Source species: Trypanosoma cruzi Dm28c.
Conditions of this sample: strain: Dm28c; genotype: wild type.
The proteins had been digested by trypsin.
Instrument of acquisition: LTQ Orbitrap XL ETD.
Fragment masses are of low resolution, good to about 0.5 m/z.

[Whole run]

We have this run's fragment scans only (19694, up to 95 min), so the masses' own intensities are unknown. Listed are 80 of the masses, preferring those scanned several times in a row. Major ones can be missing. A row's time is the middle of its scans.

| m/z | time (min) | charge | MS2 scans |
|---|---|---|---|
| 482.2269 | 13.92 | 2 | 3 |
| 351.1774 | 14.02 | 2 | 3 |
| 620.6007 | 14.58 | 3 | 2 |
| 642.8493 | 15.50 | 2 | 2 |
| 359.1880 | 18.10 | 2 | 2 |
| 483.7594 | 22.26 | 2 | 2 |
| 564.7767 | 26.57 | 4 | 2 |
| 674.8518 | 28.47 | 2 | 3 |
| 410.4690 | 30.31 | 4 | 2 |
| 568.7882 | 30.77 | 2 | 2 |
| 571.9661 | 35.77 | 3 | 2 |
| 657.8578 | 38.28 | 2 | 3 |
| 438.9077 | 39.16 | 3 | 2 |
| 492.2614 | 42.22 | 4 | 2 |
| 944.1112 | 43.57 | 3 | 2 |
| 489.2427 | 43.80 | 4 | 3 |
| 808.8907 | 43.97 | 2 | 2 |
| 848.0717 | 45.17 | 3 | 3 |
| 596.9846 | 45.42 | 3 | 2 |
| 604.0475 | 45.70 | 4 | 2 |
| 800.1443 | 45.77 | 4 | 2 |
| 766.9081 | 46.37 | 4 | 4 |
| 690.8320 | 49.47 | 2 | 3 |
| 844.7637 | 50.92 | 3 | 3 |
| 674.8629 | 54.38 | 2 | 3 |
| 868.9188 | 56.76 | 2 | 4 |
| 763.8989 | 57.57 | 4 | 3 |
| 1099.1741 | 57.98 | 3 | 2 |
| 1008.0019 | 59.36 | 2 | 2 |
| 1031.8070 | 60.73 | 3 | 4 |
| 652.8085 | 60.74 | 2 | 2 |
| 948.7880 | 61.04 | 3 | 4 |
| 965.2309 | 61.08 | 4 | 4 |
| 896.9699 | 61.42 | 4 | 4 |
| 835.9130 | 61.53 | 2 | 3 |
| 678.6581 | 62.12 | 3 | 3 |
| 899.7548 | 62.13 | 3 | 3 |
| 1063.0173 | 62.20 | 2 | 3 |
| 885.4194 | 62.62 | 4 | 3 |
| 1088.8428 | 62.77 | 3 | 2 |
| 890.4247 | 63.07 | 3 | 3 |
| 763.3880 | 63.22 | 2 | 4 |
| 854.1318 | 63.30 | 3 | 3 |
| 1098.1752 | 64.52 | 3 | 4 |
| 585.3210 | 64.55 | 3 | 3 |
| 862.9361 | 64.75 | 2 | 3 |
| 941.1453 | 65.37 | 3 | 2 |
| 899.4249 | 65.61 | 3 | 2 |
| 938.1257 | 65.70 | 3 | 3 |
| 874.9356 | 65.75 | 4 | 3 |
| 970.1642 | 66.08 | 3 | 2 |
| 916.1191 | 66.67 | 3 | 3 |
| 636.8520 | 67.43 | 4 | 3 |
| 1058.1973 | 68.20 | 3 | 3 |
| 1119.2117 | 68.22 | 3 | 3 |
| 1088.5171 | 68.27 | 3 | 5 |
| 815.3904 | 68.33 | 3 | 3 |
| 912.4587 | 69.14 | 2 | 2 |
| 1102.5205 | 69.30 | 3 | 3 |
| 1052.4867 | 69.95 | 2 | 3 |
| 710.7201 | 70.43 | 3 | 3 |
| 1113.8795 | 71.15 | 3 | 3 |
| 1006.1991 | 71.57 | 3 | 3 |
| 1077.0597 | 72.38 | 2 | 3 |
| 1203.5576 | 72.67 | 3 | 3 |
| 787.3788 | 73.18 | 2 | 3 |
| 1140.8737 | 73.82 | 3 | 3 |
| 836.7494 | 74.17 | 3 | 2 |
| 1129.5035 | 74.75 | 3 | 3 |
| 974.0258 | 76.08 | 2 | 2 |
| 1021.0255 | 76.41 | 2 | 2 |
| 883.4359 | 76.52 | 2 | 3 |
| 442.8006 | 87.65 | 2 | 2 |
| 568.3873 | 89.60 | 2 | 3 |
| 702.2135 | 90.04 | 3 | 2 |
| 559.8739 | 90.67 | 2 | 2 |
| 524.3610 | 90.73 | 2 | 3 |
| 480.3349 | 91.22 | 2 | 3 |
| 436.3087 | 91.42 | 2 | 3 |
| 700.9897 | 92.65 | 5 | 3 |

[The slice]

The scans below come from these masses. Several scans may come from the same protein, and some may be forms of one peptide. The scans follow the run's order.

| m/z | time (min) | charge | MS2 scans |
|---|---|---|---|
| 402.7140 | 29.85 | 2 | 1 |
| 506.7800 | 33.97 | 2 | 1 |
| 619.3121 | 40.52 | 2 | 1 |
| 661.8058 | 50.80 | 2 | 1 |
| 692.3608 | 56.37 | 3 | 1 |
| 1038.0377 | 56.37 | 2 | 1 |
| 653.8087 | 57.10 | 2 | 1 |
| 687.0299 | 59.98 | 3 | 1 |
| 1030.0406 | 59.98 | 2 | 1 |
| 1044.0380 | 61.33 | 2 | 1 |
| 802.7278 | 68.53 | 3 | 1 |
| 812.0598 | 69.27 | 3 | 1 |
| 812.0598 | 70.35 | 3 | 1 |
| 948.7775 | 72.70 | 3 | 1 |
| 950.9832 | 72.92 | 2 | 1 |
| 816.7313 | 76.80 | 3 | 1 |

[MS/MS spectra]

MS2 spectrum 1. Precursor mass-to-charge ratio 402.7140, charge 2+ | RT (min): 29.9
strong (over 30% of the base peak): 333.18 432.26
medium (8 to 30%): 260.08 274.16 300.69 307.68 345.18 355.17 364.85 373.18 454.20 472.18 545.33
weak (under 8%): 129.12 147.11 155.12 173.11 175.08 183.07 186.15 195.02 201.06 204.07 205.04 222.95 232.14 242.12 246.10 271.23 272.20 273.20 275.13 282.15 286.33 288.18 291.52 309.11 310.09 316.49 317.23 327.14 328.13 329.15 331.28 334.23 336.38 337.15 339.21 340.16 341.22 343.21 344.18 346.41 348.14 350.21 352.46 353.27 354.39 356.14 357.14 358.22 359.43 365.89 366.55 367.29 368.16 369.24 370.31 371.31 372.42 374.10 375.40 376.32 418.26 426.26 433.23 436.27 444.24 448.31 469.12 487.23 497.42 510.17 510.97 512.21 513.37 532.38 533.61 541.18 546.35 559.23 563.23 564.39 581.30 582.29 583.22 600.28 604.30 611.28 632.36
What it could be:
* DGSIVSAR (confidence 99%)
Source protein: Flagellum attachment zone protein 2 (C4B63_41g229, A0A2V2V5M8)
Annotated peaks: b2 at 173.11, y1 at 175.08, b3-H2O at 242.12, y2 at 246.10, b3 at 260.08, y6-H2O^2 at 307.68, y3 at 333.18, y7^2 or a4 at 345.18, b4-H2O at 355.17, b4-H2O 13C at 356.14, b4 at 373.18, b4 13C at 374.10, y4 at 432.26, y4 13C at 433.23, b5-H2O at 454.20, b5 at 472.18, y5 at 545.33, y5 13C at 546.35, y6 at 632.36

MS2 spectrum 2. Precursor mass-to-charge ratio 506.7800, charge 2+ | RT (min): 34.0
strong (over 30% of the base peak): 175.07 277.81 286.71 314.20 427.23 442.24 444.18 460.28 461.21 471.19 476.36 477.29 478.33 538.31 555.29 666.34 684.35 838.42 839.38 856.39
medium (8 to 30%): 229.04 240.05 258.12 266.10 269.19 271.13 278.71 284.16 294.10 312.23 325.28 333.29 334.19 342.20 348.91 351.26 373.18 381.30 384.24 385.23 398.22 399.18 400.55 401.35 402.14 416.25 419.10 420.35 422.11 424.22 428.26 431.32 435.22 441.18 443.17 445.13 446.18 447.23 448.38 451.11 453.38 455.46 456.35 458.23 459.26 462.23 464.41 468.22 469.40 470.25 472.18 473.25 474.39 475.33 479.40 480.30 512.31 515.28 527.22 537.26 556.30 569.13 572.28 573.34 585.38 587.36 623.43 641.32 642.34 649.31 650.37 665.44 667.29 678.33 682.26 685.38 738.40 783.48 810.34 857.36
What it could be: unassigned

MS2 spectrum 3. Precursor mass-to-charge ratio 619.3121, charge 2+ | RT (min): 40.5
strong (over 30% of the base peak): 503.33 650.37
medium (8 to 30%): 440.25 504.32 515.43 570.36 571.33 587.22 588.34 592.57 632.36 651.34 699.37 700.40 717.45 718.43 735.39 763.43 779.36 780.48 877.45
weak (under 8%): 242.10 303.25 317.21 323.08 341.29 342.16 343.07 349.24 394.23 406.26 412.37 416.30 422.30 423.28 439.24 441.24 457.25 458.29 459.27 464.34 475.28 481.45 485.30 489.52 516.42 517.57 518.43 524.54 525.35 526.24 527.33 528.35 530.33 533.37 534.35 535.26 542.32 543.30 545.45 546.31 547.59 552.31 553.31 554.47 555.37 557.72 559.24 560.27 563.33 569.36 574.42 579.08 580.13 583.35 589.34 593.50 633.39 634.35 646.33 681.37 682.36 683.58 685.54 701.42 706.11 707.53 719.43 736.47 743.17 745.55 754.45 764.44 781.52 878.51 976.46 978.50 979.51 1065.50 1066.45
What it could be:
* TASTNLFPGSSR (confidence 99%)
Source protein: Flagellum attachment zone protein 2 (C4B63_41g229, A0A2V2V5M8)
Annotated peaks: y4 at 406.26, y8^2 at 439.24, b5-H2O at 457.25, b5-NH3 at 458.29, b5-NH3 13C at 459.27, b5 at 475.28, y5 at 503.33, y5 13C at 504.32, y10^2 at 533.37, b6-H2O at 570.36, b6-NH3 at 571.33, b6 at 588.34, b6 13C at 589.34, y6-H2O at 632.36, y6 at 650.37, y6 13C at 651.34, b7-H2O at 717.45, b7 at 735.39, b7 13C at 736.47, y7 at 763.43, y7 13C at 764.44, y8 at 877.45, y8 13C at 878.51, y9 at 978.50, y9 13C at 979.51, y10 at 1065.50, y10 13C at 1066.45

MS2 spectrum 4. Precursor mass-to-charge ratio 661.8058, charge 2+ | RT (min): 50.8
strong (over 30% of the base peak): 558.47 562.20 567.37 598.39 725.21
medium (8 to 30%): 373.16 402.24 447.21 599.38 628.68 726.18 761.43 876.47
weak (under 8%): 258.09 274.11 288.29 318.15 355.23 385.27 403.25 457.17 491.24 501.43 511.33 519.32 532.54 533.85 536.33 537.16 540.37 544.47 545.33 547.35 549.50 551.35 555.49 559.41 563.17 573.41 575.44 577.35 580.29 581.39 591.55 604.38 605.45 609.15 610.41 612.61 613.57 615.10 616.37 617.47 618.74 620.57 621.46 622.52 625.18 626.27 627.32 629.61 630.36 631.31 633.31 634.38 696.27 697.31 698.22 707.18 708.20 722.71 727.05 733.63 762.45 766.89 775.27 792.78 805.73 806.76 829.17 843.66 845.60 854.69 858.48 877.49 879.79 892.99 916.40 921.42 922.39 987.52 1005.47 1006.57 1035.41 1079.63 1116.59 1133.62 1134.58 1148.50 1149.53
What it could be:
* [Acetyl]-M[Oxidation]QEDYPVNLR (confidence 99%)
Source protein: Flagellum attachment zone protein 2 (C4B63_41g229, A0A2V2V5M8)
Annotated peaks: y2 at 288.29, b2 at 318.15, y3 at 402.24, y3 13C at 403.25, b3 at 447.21, y9-H2O^2 at 558.47, b4 at 562.20, b4 13C at 563.17, y9^2 at 567.37, y5 at 598.39, y5 13C at 599.38, b5-H2O at 707.18, b5 at 725.21, b5 13C at 726.18, y6 at 761.43, y6 13C at 762.45, y7-H2O at 858.48, y7 at 876.47, y7 13C at 877.49, b7 at 921.42, b7 13C at 922.39, y8-H2O at 987.52, y8 at 1005.47, y8 13C at 1006.57, b8 at 1035.41, y9 at 1133.62, y9 13C at 1134.58, b9 at 1148.50

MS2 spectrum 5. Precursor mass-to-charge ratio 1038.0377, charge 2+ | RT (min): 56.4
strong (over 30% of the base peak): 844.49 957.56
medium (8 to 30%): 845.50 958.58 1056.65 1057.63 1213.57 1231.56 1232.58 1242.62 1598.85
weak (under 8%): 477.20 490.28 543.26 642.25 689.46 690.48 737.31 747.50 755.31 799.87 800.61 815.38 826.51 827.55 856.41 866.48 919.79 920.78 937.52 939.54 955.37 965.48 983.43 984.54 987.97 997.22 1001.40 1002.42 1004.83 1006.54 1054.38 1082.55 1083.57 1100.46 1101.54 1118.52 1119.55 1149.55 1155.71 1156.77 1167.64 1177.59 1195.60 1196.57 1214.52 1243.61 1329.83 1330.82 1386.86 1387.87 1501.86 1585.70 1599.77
What it could be:
* VEM[Oxidation]TPDGSSVVLPGSITITR (confidence 99%)
Source protein: Flagellum attachment zone protein 2 (C4B63_41g229, A0A2V2V5M8)
Annotated peaks: y4 at 490.28, y7 at 747.50, y8 at 844.49, y8 13C at 845.50, y9-H2O at 939.54, y9 at 957.56, y9 13C at 958.58, b10-H2O at 1001.40, b10-H2O 13C at 1002.42, y10 at 1056.65, y10 13C at 1057.63, b11-H2O at 1100.46, b11-H2O 13C at 1101.54, b11 at 1118.52, b11 13C at 1119.55, y11 at 1155.71, y11 13C at 1156.77, b12-H2O at 1213.57, b12-H2O 13C at 1214.52, b12 at 1231.56, b12 13C at 1232.58, y12 at 1242.62, y12 13C at 1243.61, y14 at 1386.86, y14 13C at 1387.87, y16 at 1598.85, y16 13C at 1599.77

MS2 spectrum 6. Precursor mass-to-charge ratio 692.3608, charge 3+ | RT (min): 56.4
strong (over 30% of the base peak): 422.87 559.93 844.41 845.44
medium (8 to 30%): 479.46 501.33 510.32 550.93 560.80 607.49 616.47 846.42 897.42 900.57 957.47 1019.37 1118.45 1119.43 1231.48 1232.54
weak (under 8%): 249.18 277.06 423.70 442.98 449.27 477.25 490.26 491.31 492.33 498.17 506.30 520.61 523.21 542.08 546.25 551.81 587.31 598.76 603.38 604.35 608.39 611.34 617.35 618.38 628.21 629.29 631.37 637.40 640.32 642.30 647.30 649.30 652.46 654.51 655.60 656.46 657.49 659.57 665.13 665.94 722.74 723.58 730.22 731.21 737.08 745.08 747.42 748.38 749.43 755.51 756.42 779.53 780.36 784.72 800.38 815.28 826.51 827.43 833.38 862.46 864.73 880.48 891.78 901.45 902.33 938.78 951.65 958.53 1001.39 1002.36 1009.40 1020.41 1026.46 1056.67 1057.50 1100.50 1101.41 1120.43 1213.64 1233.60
The same neutral mass as scan 5, at another charge and at about the same time. Recurring here: that scan's b11, b12, y4, y7, y8, y9 and y10.
What it could be:
* VEM[Oxidation]TPDGSSVVLPGSITITR (confidence 90%)
Source protein: Flagellum attachment zone protein 2 (C4B63_41g229, A0A2V2V5M8)
Annotated peaks: y8^2 at 422.87, y9^2 at 479.46, y4 at 490.26, b10-H2O^2 at 501.33, b10^2 at 510.32, b11-H2O^2 at 550.93, b11^2 at 559.93, y5 at 603.38, b12-H2O^2 at 607.49, b12^2 at 616.47, y7 at 747.42, b8-H2O at 815.28, y8 at 844.41, y8 13C at 845.44, b18^2 at 900.57, y9 at 957.47, y9 13C at 958.53, b10 at 1019.37, b10 13C at 1020.41, y10 at 1056.67, b11 at 1118.45, b11 13C at 1119.43, b12 at 1231.48

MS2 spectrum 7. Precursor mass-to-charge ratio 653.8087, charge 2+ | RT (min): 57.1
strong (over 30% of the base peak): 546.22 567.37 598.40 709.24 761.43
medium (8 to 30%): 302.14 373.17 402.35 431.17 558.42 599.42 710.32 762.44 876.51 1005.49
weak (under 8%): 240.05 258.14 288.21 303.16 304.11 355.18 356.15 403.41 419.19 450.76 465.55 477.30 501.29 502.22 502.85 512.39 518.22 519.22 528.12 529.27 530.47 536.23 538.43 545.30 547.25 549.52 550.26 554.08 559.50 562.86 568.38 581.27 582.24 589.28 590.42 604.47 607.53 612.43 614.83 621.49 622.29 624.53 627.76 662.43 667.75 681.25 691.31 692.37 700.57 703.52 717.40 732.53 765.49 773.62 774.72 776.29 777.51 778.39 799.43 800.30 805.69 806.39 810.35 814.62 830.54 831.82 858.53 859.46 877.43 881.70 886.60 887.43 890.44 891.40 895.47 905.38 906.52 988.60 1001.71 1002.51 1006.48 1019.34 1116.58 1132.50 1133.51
Relative to scan 4, the neutral mass is about 15.99 Da lighter. Recurring here: scan 4's y2, y3, y5, y6, y7, y8 and y9^2. Moved by the same mass: that scan's b2 to 302.14, b3 to 431.17, b4 to 546.22, b5 to 709.24, b7 to 905.38.
What it could be:
* [Acetyl]-MQEDYPVNLR (confidence 99%)
Source protein: Flagellum attachment zone protein 2 (C4B63_41g229, A0A2V2V5M8)
Annotated peaks: y2 at 288.21, b2 at 302.14, y3 at 402.35, y3 13C at 403.41, b3 at 431.17, y4 at 501.29, b4-H2O at 528.12, b4 at 546.22, b4 13C at 547.25, y9-H2O^2 at 558.42, y9^2 at 567.37, y5-NH3 at 581.27, y5 at 598.40, y5 13C at 599.42, a5 at 681.25, b5-H2O at 691.31, b5-H2O 13C at 692.37, b5 at 709.24, b5 13C at 710.32, y6 at 761.43, y6 13C at 762.44, y7-NH3 at 859.46, y7 at 876.51, b7-H2O at 887.43, b7 at 905.38, y8 at 1005.49, y8 13C at 1006.48, b8 at 1019.34, b9 at 1132.50

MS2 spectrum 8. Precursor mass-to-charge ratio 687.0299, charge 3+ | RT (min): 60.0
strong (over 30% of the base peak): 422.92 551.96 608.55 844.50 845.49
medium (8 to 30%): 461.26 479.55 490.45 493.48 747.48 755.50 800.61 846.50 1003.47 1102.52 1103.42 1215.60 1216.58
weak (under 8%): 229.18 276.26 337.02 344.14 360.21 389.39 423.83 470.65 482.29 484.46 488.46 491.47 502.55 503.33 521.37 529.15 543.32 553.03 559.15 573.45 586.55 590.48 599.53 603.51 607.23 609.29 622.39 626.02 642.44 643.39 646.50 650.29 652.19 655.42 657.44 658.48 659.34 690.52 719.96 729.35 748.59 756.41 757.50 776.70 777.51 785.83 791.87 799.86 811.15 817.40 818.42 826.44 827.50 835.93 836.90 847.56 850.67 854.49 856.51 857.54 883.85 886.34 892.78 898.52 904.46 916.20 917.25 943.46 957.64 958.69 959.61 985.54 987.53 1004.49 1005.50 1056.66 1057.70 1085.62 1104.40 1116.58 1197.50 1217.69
Against scan 6, this peptide measures about 15.99 Da lighter. The peaks in common include scan 6's y4, y5, y7, y8, y8^2, y9, y9^2 and y10. Shifted by that mass, divided by the ion's charge: scan 6's b10 to 1003.47, b11 to 1102.52, b11^2 to 551.96, b12 to 1215.60, b12^2 to 608.55.
What it could be:
* VEMTPDGSSVVLPGSITITR (confidence 99%)
Source protein: Flagellum attachment zone protein 2 (C4B63_41g229, A0A2V2V5M8)
Annotated peaks: b2 at 229.18, y2 at 276.26, b3 at 360.21, y3 at 389.39, y8^2 at 422.92, b4 at 461.26, y9^2 at 479.55, y4 at 490.45, y4 13C at 491.47, b10-H2O^2 at 493.48, b11^2 at 551.96, y5 at 603.51, b12^2 at 608.55, y6 at 690.52, y7 at 747.48, y7 13C at 748.59, b8 at 817.40, b8 13C at 818.42, b17^2 at 835.93, y8 at 844.50, y8 13C at 845.49, y17^2 at 850.67, b9 at 904.46, y18^2 at 916.20, y9 at 957.64, b10 at 1003.47, b10 13C at 1004.49, y10 at 1056.66, b11 at 1102.52, b12 at 1215.60, b12 13C at 1216.58

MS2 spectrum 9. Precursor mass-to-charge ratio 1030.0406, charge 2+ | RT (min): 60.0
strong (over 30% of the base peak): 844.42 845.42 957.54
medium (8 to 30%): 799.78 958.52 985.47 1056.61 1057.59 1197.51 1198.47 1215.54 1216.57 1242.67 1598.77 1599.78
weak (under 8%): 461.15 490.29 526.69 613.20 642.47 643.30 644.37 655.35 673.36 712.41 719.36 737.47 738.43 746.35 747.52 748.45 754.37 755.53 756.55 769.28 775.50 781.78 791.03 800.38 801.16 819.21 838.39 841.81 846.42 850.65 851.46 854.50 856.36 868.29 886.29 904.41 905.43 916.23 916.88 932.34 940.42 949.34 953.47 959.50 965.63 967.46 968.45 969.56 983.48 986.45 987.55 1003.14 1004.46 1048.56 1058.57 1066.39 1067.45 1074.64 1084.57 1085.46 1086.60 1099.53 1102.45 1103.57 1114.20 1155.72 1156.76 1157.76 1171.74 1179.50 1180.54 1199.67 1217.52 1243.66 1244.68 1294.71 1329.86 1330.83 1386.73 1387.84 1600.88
The same neutral mass as scan 8, at another charge and at about the same time. The peaks in common include scan 8's b11, b12, y4, y8, y9, y10 and y17^2.
What it could be:
* VEMTPDGSSVVLPGSITITR (confidence 99%)
Source protein: Flagellum attachment zone protein 2 (C4B63_41g229, A0A2V2V5M8)
Annotated peaks: y4 at 490.29, y16^2 at 799.78, y8 at 844.42, y8 13C at 845.42, y17^2 at 850.65, b9-H2O at 886.29, y9 at 957.54, y9 13C at 958.52, b10-H2O at 985.47, b10-H2O 13C at 986.45, y10 at 1056.61, y10 13C at 1057.59, b11-H2O at 1084.57, b11 at 1102.45, b11 13C at 1103.57, y11 at 1155.72, y11 13C at 1156.76, b12-H2O at 1197.51, b12-H2O 13C at 1198.47, b12 at 1215.54, b12 13C at 1216.57, y12 at 1242.67, y12 13C at 1243.66, y14 at 1386.73, y14 13C at 1387.84, y16 at 1598.77, y16 13C at 1599.78

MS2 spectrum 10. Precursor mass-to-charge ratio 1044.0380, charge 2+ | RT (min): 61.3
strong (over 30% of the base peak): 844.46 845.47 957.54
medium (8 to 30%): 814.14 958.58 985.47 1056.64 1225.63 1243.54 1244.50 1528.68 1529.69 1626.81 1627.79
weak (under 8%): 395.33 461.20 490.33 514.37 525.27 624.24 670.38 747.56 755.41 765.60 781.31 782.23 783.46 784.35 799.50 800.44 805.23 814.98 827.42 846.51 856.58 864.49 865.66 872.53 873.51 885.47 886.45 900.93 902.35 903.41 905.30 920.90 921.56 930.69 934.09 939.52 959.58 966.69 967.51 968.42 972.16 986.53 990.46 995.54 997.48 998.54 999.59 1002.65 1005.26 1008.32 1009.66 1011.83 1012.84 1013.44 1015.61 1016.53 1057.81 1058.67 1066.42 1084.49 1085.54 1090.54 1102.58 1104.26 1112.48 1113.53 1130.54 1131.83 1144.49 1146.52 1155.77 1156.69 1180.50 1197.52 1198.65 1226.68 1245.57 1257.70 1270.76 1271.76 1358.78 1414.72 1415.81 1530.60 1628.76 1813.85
Against scan 8, this peptide measures about 27.99 Da heavier. Shared peaks include that scan's y4, y8, y9 and y10. Shifted by that mass, divided by the ion's charge: scan 8's b11 to 1130.54, b12 to 1243.54, y17^2 to 864.49.
What it could be:
* VEMTPDGSS[Formyl]VVLPGSITITR (confidence 85%)
* something else (confidence 15%)
Source protein: Flagellum attachment zone protein 2 (C4B63_41g229, A0A2V2V5M8)
Annotated peaks: y4 at 490.33, y16^2 at 814.14, y8 at 844.46, y8 13C at 845.47, y17^2 at 864.49, y9 at 957.54, y9 13C at 958.58, y19-H2O^2 at 985.47, b10-H2O at 1013.44, y10 at 1056.64, y10 13C at 1057.81, a11 at 1102.58, b11-H2O at 1112.48, b11-H2O 13C at 1113.53, b11 at 1130.54, y11 at 1155.77, b12-H2O at 1225.63, b12-H2O 13C at 1226.68, b12 at 1243.54, b12 13C at 1244.50, y12 at 1270.76, y12 13C at 1271.76, y14 at 1414.72, y14 13C at 1415.81, y15 at 1529.69, y15 13C at 1530.60, y16 at 1626.81, y16 13C at 1627.79

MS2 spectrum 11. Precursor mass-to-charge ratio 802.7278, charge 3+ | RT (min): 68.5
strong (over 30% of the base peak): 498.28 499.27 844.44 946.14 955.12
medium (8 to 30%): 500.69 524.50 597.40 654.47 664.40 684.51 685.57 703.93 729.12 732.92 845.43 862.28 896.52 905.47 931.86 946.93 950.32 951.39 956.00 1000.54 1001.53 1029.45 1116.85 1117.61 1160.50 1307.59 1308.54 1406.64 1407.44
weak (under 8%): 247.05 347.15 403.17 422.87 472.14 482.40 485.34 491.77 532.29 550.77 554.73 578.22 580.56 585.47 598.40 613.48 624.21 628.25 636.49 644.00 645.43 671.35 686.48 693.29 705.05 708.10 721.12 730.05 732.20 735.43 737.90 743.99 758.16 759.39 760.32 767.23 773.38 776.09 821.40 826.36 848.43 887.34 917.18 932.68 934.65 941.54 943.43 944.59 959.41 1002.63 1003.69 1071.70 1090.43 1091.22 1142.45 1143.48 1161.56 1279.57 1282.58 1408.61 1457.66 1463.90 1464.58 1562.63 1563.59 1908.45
What it could be:
* LC[Carbamidomethyl]ESSDEEPLFVGVC[Carbamidomethyl]SVPLIR (confidence 99%)
Source protein: Flagellum attachment zone protein 2 (C4B63_41g229, A0A2V2V5M8)
Annotated peaks: b3 at 403.17, y7^2 at 422.87, y4 at 498.28, y4 13C at 499.27, y9^2 at 500.69, y5 at 597.40, y5 13C at 598.40, b11^2 at 654.47, y6 at 684.51, b12^2 at 703.93, y13^2 at 729.12, b7 at 821.40, y7-H2O at 826.36, y7 at 844.44, y7 13C at 845.43, b15^2 at 862.28, b16-H2O^2 at 896.52, b16^2 at 905.47, b17-H2O^2 at 946.14, b8 at 950.32, b8 13C at 951.39, b17^2 at 955.12, y9 at 1000.54, y9 13C at 1001.53, b9-H2O at 1029.45, b20^2 at 1116.85, b10-H2O at 1142.45, b10-H2O 13C at 1143.48, b10 at 1160.50, b10 13C at 1161.56, b11 at 1307.59, b11 13C at 1308.54, b12 at 1406.64, b12 13C at 1407.44, b14 at 1562.63, b14 13C at 1563.59

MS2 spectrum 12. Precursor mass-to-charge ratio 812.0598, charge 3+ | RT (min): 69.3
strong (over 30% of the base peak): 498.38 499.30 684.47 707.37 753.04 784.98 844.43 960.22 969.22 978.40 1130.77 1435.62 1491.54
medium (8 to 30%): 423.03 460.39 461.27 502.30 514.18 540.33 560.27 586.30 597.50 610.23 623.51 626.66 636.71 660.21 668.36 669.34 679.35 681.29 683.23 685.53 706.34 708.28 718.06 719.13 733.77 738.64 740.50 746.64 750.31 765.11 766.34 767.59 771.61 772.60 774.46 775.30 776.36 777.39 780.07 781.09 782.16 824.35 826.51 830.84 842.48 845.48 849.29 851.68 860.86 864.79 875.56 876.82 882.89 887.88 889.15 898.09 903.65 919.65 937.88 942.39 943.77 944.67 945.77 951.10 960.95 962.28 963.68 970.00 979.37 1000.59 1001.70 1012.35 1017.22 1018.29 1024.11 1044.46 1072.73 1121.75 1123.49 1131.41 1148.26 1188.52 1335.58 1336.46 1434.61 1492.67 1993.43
What it could be:
* [Formyl]-LC[Carbamidomethyl]ESSDEEPLFVGVC[Carbamidomethyl]SVPLIR (confidence 45%)
* LC[Carbamidomethyl]ES[Formyl]SDEEPLFVGVC[Carbamidomethyl]SVPLIR (confidence 20%)
* LC[Carbamidomethyl]ESS[Formyl]DEEPLFVGVC[Carbamidomethyl]SVPLIR (confidence 20%)
* something else (confidence 15%)
Source protein: Flagellum attachment zone protein 2 (C4B63_41g229, A0A2V2V5M8)
Annotated peaks (best match): y4 at 498.38, y4 13C at 499.30, y5 at 597.50, b11^2 at 668.36, y6 at 684.47, b12^2 at 718.06, b13^2 at 746.64, y7-H2O at 826.51, y7 at 844.43, y7 13C at 845.48, b7 at 849.29, b16^2 at 919.65, b17-H2O^2 at 960.22, b17^2 at 969.22, b8 at 978.40, b8 13C at 979.37, y9 at 1000.59, y9 13C at 1001.70, b20-H2O^2 at 1121.75, b20^2 at 1130.77, b10 at 1188.52, b11 at 1335.58, b11 13C at 1336.46, b12 at 1434.61, b13 at 1491.54, b13 13C at 1492.67

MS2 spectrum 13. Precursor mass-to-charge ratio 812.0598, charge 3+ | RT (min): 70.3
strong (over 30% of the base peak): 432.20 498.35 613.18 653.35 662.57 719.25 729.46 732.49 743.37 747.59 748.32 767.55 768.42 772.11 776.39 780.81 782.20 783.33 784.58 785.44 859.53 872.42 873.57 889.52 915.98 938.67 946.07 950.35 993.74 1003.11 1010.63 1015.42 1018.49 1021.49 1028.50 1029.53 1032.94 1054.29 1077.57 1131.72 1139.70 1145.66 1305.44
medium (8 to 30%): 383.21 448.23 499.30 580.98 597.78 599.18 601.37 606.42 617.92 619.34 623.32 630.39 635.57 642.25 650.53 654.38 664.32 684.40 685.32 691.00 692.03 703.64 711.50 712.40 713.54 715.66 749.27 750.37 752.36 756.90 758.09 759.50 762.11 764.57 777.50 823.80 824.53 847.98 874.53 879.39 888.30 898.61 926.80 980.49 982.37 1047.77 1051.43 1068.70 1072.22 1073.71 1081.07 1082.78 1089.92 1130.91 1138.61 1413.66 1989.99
What it could be:
* LC[Carbamidomethyl]ESSDEEPLFVGVC[Carbamidomethyl]S[Formyl]VPLIR (confidence 40%)
* something else (confidence 60%)
Source protein: Flagellum attachment zone protein 2 (C4B63_41g229, A0A2V2V5M8), if the peptide is right
Annotated peaks: y3-H2O at 383.21, y4 at 498.35, y4 13C at 499.30, b10^2 at 580.98, a6 at 664.32, y6 at 712.40, b13^2 at 732.49, y13^2 at 743.37, b14^2 at 782.20, y7 at 872.42, y7 13C at 873.57, b8 at 950.35, y9 at 1028.50, y19-H2O^2 at 1072.22, y19^2 at 1081.07, b20^2 at 1130.91

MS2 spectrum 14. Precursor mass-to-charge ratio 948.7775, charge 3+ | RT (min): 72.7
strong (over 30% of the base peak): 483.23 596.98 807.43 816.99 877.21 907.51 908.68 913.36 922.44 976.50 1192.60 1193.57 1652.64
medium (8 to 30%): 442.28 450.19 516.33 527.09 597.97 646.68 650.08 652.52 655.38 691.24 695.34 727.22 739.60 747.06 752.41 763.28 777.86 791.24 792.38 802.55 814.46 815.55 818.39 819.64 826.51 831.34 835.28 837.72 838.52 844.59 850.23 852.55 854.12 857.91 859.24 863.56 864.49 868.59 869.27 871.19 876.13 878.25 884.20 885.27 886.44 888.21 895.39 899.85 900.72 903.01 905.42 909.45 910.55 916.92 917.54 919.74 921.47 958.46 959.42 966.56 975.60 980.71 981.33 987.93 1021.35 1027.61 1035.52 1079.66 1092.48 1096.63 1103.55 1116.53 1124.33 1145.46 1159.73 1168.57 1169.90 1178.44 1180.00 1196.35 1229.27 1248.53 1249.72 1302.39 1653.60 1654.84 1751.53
What it could be: no peptide assigned

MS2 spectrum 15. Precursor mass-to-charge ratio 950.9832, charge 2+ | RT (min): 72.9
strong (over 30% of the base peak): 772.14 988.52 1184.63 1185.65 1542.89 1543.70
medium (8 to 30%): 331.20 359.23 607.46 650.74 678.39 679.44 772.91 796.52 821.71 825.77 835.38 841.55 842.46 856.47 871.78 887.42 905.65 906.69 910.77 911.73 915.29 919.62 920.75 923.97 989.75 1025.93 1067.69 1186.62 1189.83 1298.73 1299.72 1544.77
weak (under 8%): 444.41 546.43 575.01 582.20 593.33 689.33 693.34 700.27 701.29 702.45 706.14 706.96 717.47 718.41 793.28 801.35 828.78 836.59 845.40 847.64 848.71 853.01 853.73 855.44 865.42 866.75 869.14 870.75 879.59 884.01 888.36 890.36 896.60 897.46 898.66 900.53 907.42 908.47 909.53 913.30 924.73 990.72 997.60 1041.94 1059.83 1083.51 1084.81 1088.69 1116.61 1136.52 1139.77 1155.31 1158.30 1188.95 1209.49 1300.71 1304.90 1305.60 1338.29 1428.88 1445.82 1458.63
What it could be:
* GSDVPFNPVFYAYGVLR (confidence 99%)
Source protein: Spliced leader RNA PSE-promoter transcription factor (TCDM_03997, V5DIX7)
Annotated peaks: a4 at 331.20, b4 at 359.23, y4 at 444.41, y5 at 607.46, y6 at 678.39, a7 at 689.33, b7-NH3 at 700.27, b7 at 717.47, y13^2 at 772.14, y14^2 at 821.71, y7 at 841.55, y7 13C at 842.46, y8 at 988.52, y10 at 1184.63, y10 13C at 1185.65, y11 at 1298.73, y12 at 1445.82, y13 at 1542.89, y13 13C at 1543.70

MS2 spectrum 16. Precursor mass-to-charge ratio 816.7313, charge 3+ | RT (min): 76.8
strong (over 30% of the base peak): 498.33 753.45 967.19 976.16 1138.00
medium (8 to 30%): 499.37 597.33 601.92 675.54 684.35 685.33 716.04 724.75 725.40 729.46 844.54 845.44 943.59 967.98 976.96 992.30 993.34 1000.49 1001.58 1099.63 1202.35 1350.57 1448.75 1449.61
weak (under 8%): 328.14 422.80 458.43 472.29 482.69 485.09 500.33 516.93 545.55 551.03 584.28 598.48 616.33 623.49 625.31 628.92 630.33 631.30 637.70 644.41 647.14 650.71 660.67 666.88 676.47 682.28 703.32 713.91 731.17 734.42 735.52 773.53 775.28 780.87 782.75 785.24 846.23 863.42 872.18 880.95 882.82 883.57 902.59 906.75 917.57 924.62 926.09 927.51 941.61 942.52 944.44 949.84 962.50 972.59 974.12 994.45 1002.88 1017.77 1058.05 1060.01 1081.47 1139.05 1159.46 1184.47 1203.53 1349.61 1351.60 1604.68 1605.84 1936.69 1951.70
Compared with scan 11, this peptide measures about 42.01 Da heavier. The peaks in common include that scan's y4, y5, y6, y7, y7^2 and y9. Moved by the same mass, divided by the ion's charge: scan 11's b8 to 992.30, b10 to 1202.35, b11 to 1349.61, b11^2 to 675.54, b12 to 1448.75.
What it could be:
* [Acetyl]-LC[Carbamidomethyl]ESSDEEPLFVGVC[Carbamidomethyl]SVPLIR (confidence 80%)
* something else (confidence 20%)
Source protein: Flagellum attachment zone protein 2 (C4B63_41g229, A0A2V2V5M8), if the peptide is right
Annotated peaks: y7^2 at 422.80, y8^2 at 472.29, y4 at 498.33, y4 13C at 499.37, y5 at 597.33, y5 13C at 598.48, b10^2 at 601.92, b11^2 at 675.54, y6 at 684.35, b12-H2O^2 at 716.04, b12^2 at 724.75, b13^2 at 753.45, y7 at 844.54, y7 13C at 845.44, b15^2 at 882.82, y8 at 943.59, y8 13C at 944.44, b17-H2O^2 at 967.19, b17^2 at 976.16, b8 at 992.30, b8 13C at 993.34, y9 at 1000.49, y9 13C at 1001.58, y10 at 1099.63, b20^2 at 1138.00, b10-H2O at 1184.47, b10 at 1202.35, b10 13C at 1203.53, b11 at 1349.61, b12 at 1448.75, b12 13C at 1449.61, b14 at 1604.68, b14 13C at 1605.84

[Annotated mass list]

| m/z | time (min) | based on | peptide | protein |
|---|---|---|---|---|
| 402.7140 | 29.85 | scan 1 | DGSIVSAR | Flagellum attachment zone protein 2 (A0A2V2V5M8) |
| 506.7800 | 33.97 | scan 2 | not assigned | - |
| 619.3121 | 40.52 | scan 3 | TASTNLFPGSSR | Flagellum attachment zone protein 2 (A0A2V2V5M8) |
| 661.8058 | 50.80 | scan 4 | [Acetyl]-M[Oxidation]QEDYPVNLR | Flagellum attachment zone protein 2 (A0A2V2V5M8) |
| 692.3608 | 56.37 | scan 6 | VEM[Oxidation]TPDGSSVVLPGSITITR | Flagellum attachment zone protein 2 (A0A2V2V5M8) |
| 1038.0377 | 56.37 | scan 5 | VEM[Oxidation]TPDGSSVVLPGSITITR | Flagellum attachment zone protein 2 (A0A2V2V5M8) |
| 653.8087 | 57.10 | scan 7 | [Acetyl]-MQEDYPVNLR | Flagellum attachment zone protein 2 (A0A2V2V5M8) |
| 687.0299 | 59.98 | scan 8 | VEMTPDGSSVVLPGSITITR | Flagellum attachment zone protein 2 (A0A2V2V5M8) |
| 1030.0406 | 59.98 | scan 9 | VEMTPDGSSVVLPGSITITR | Flagellum attachment zone protein 2 (A0A2V2V5M8) |
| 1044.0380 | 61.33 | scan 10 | VEMTPDGSS[Formyl]VVLPGSITITR | Flagellum attachment zone protein 2 (A0A2V2V5M8) |
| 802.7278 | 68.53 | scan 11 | LC[Carbamidomethyl]ESSDEEPLFVGVC[Carbamidomethyl]SVPLIR | Flagellum attachment zone protein 2 (A0A2V2V5M8) |
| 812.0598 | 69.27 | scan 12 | [Formyl]-LC[Carbamidomethyl]ESSDEEPLFVGVC[Carbamidomethyl]SVPLIR (site uncertain) | Flagellum attachment zone protein 2 (A0A2V2V5M8) |
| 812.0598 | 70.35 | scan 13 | LC[Carbamidomethyl]ESSDEEPLFVGVC[Carbamidomethyl]S[Formyl]VPLIR (only a guess) | Flagellum attachment zone protein 2 (A0A2V2V5M8), if the peptide is right |
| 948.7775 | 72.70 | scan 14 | not assigned | - |
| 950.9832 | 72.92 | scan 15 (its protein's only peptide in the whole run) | GSDVPFNPVFYAYGVLR | Spliced leader RNA PSE-promoter transcription factor (V5DIX7) (rests on one peptide) |
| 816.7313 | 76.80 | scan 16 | [Acetyl]-LC[Carbamidomethyl]ESSDEEPLFVGVC[Carbamidomethyl]SVPLIR (uncertain) | Flagellum attachment zone protein 2 (A0A2V2V5M8), if the peptide is right |

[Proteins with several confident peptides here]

- Scans 1, 3, 4, 5, 6, 7, 8, 9, 10, 11 and 12: 5 peptides of Flagellum attachment zone protein 2 (C4B63_41g229, A0A2V2V5M8). These scans cover residues 1-30, 38-58 and 97-116 of its 1420 residues. Scans 13 and 16 may belong here too.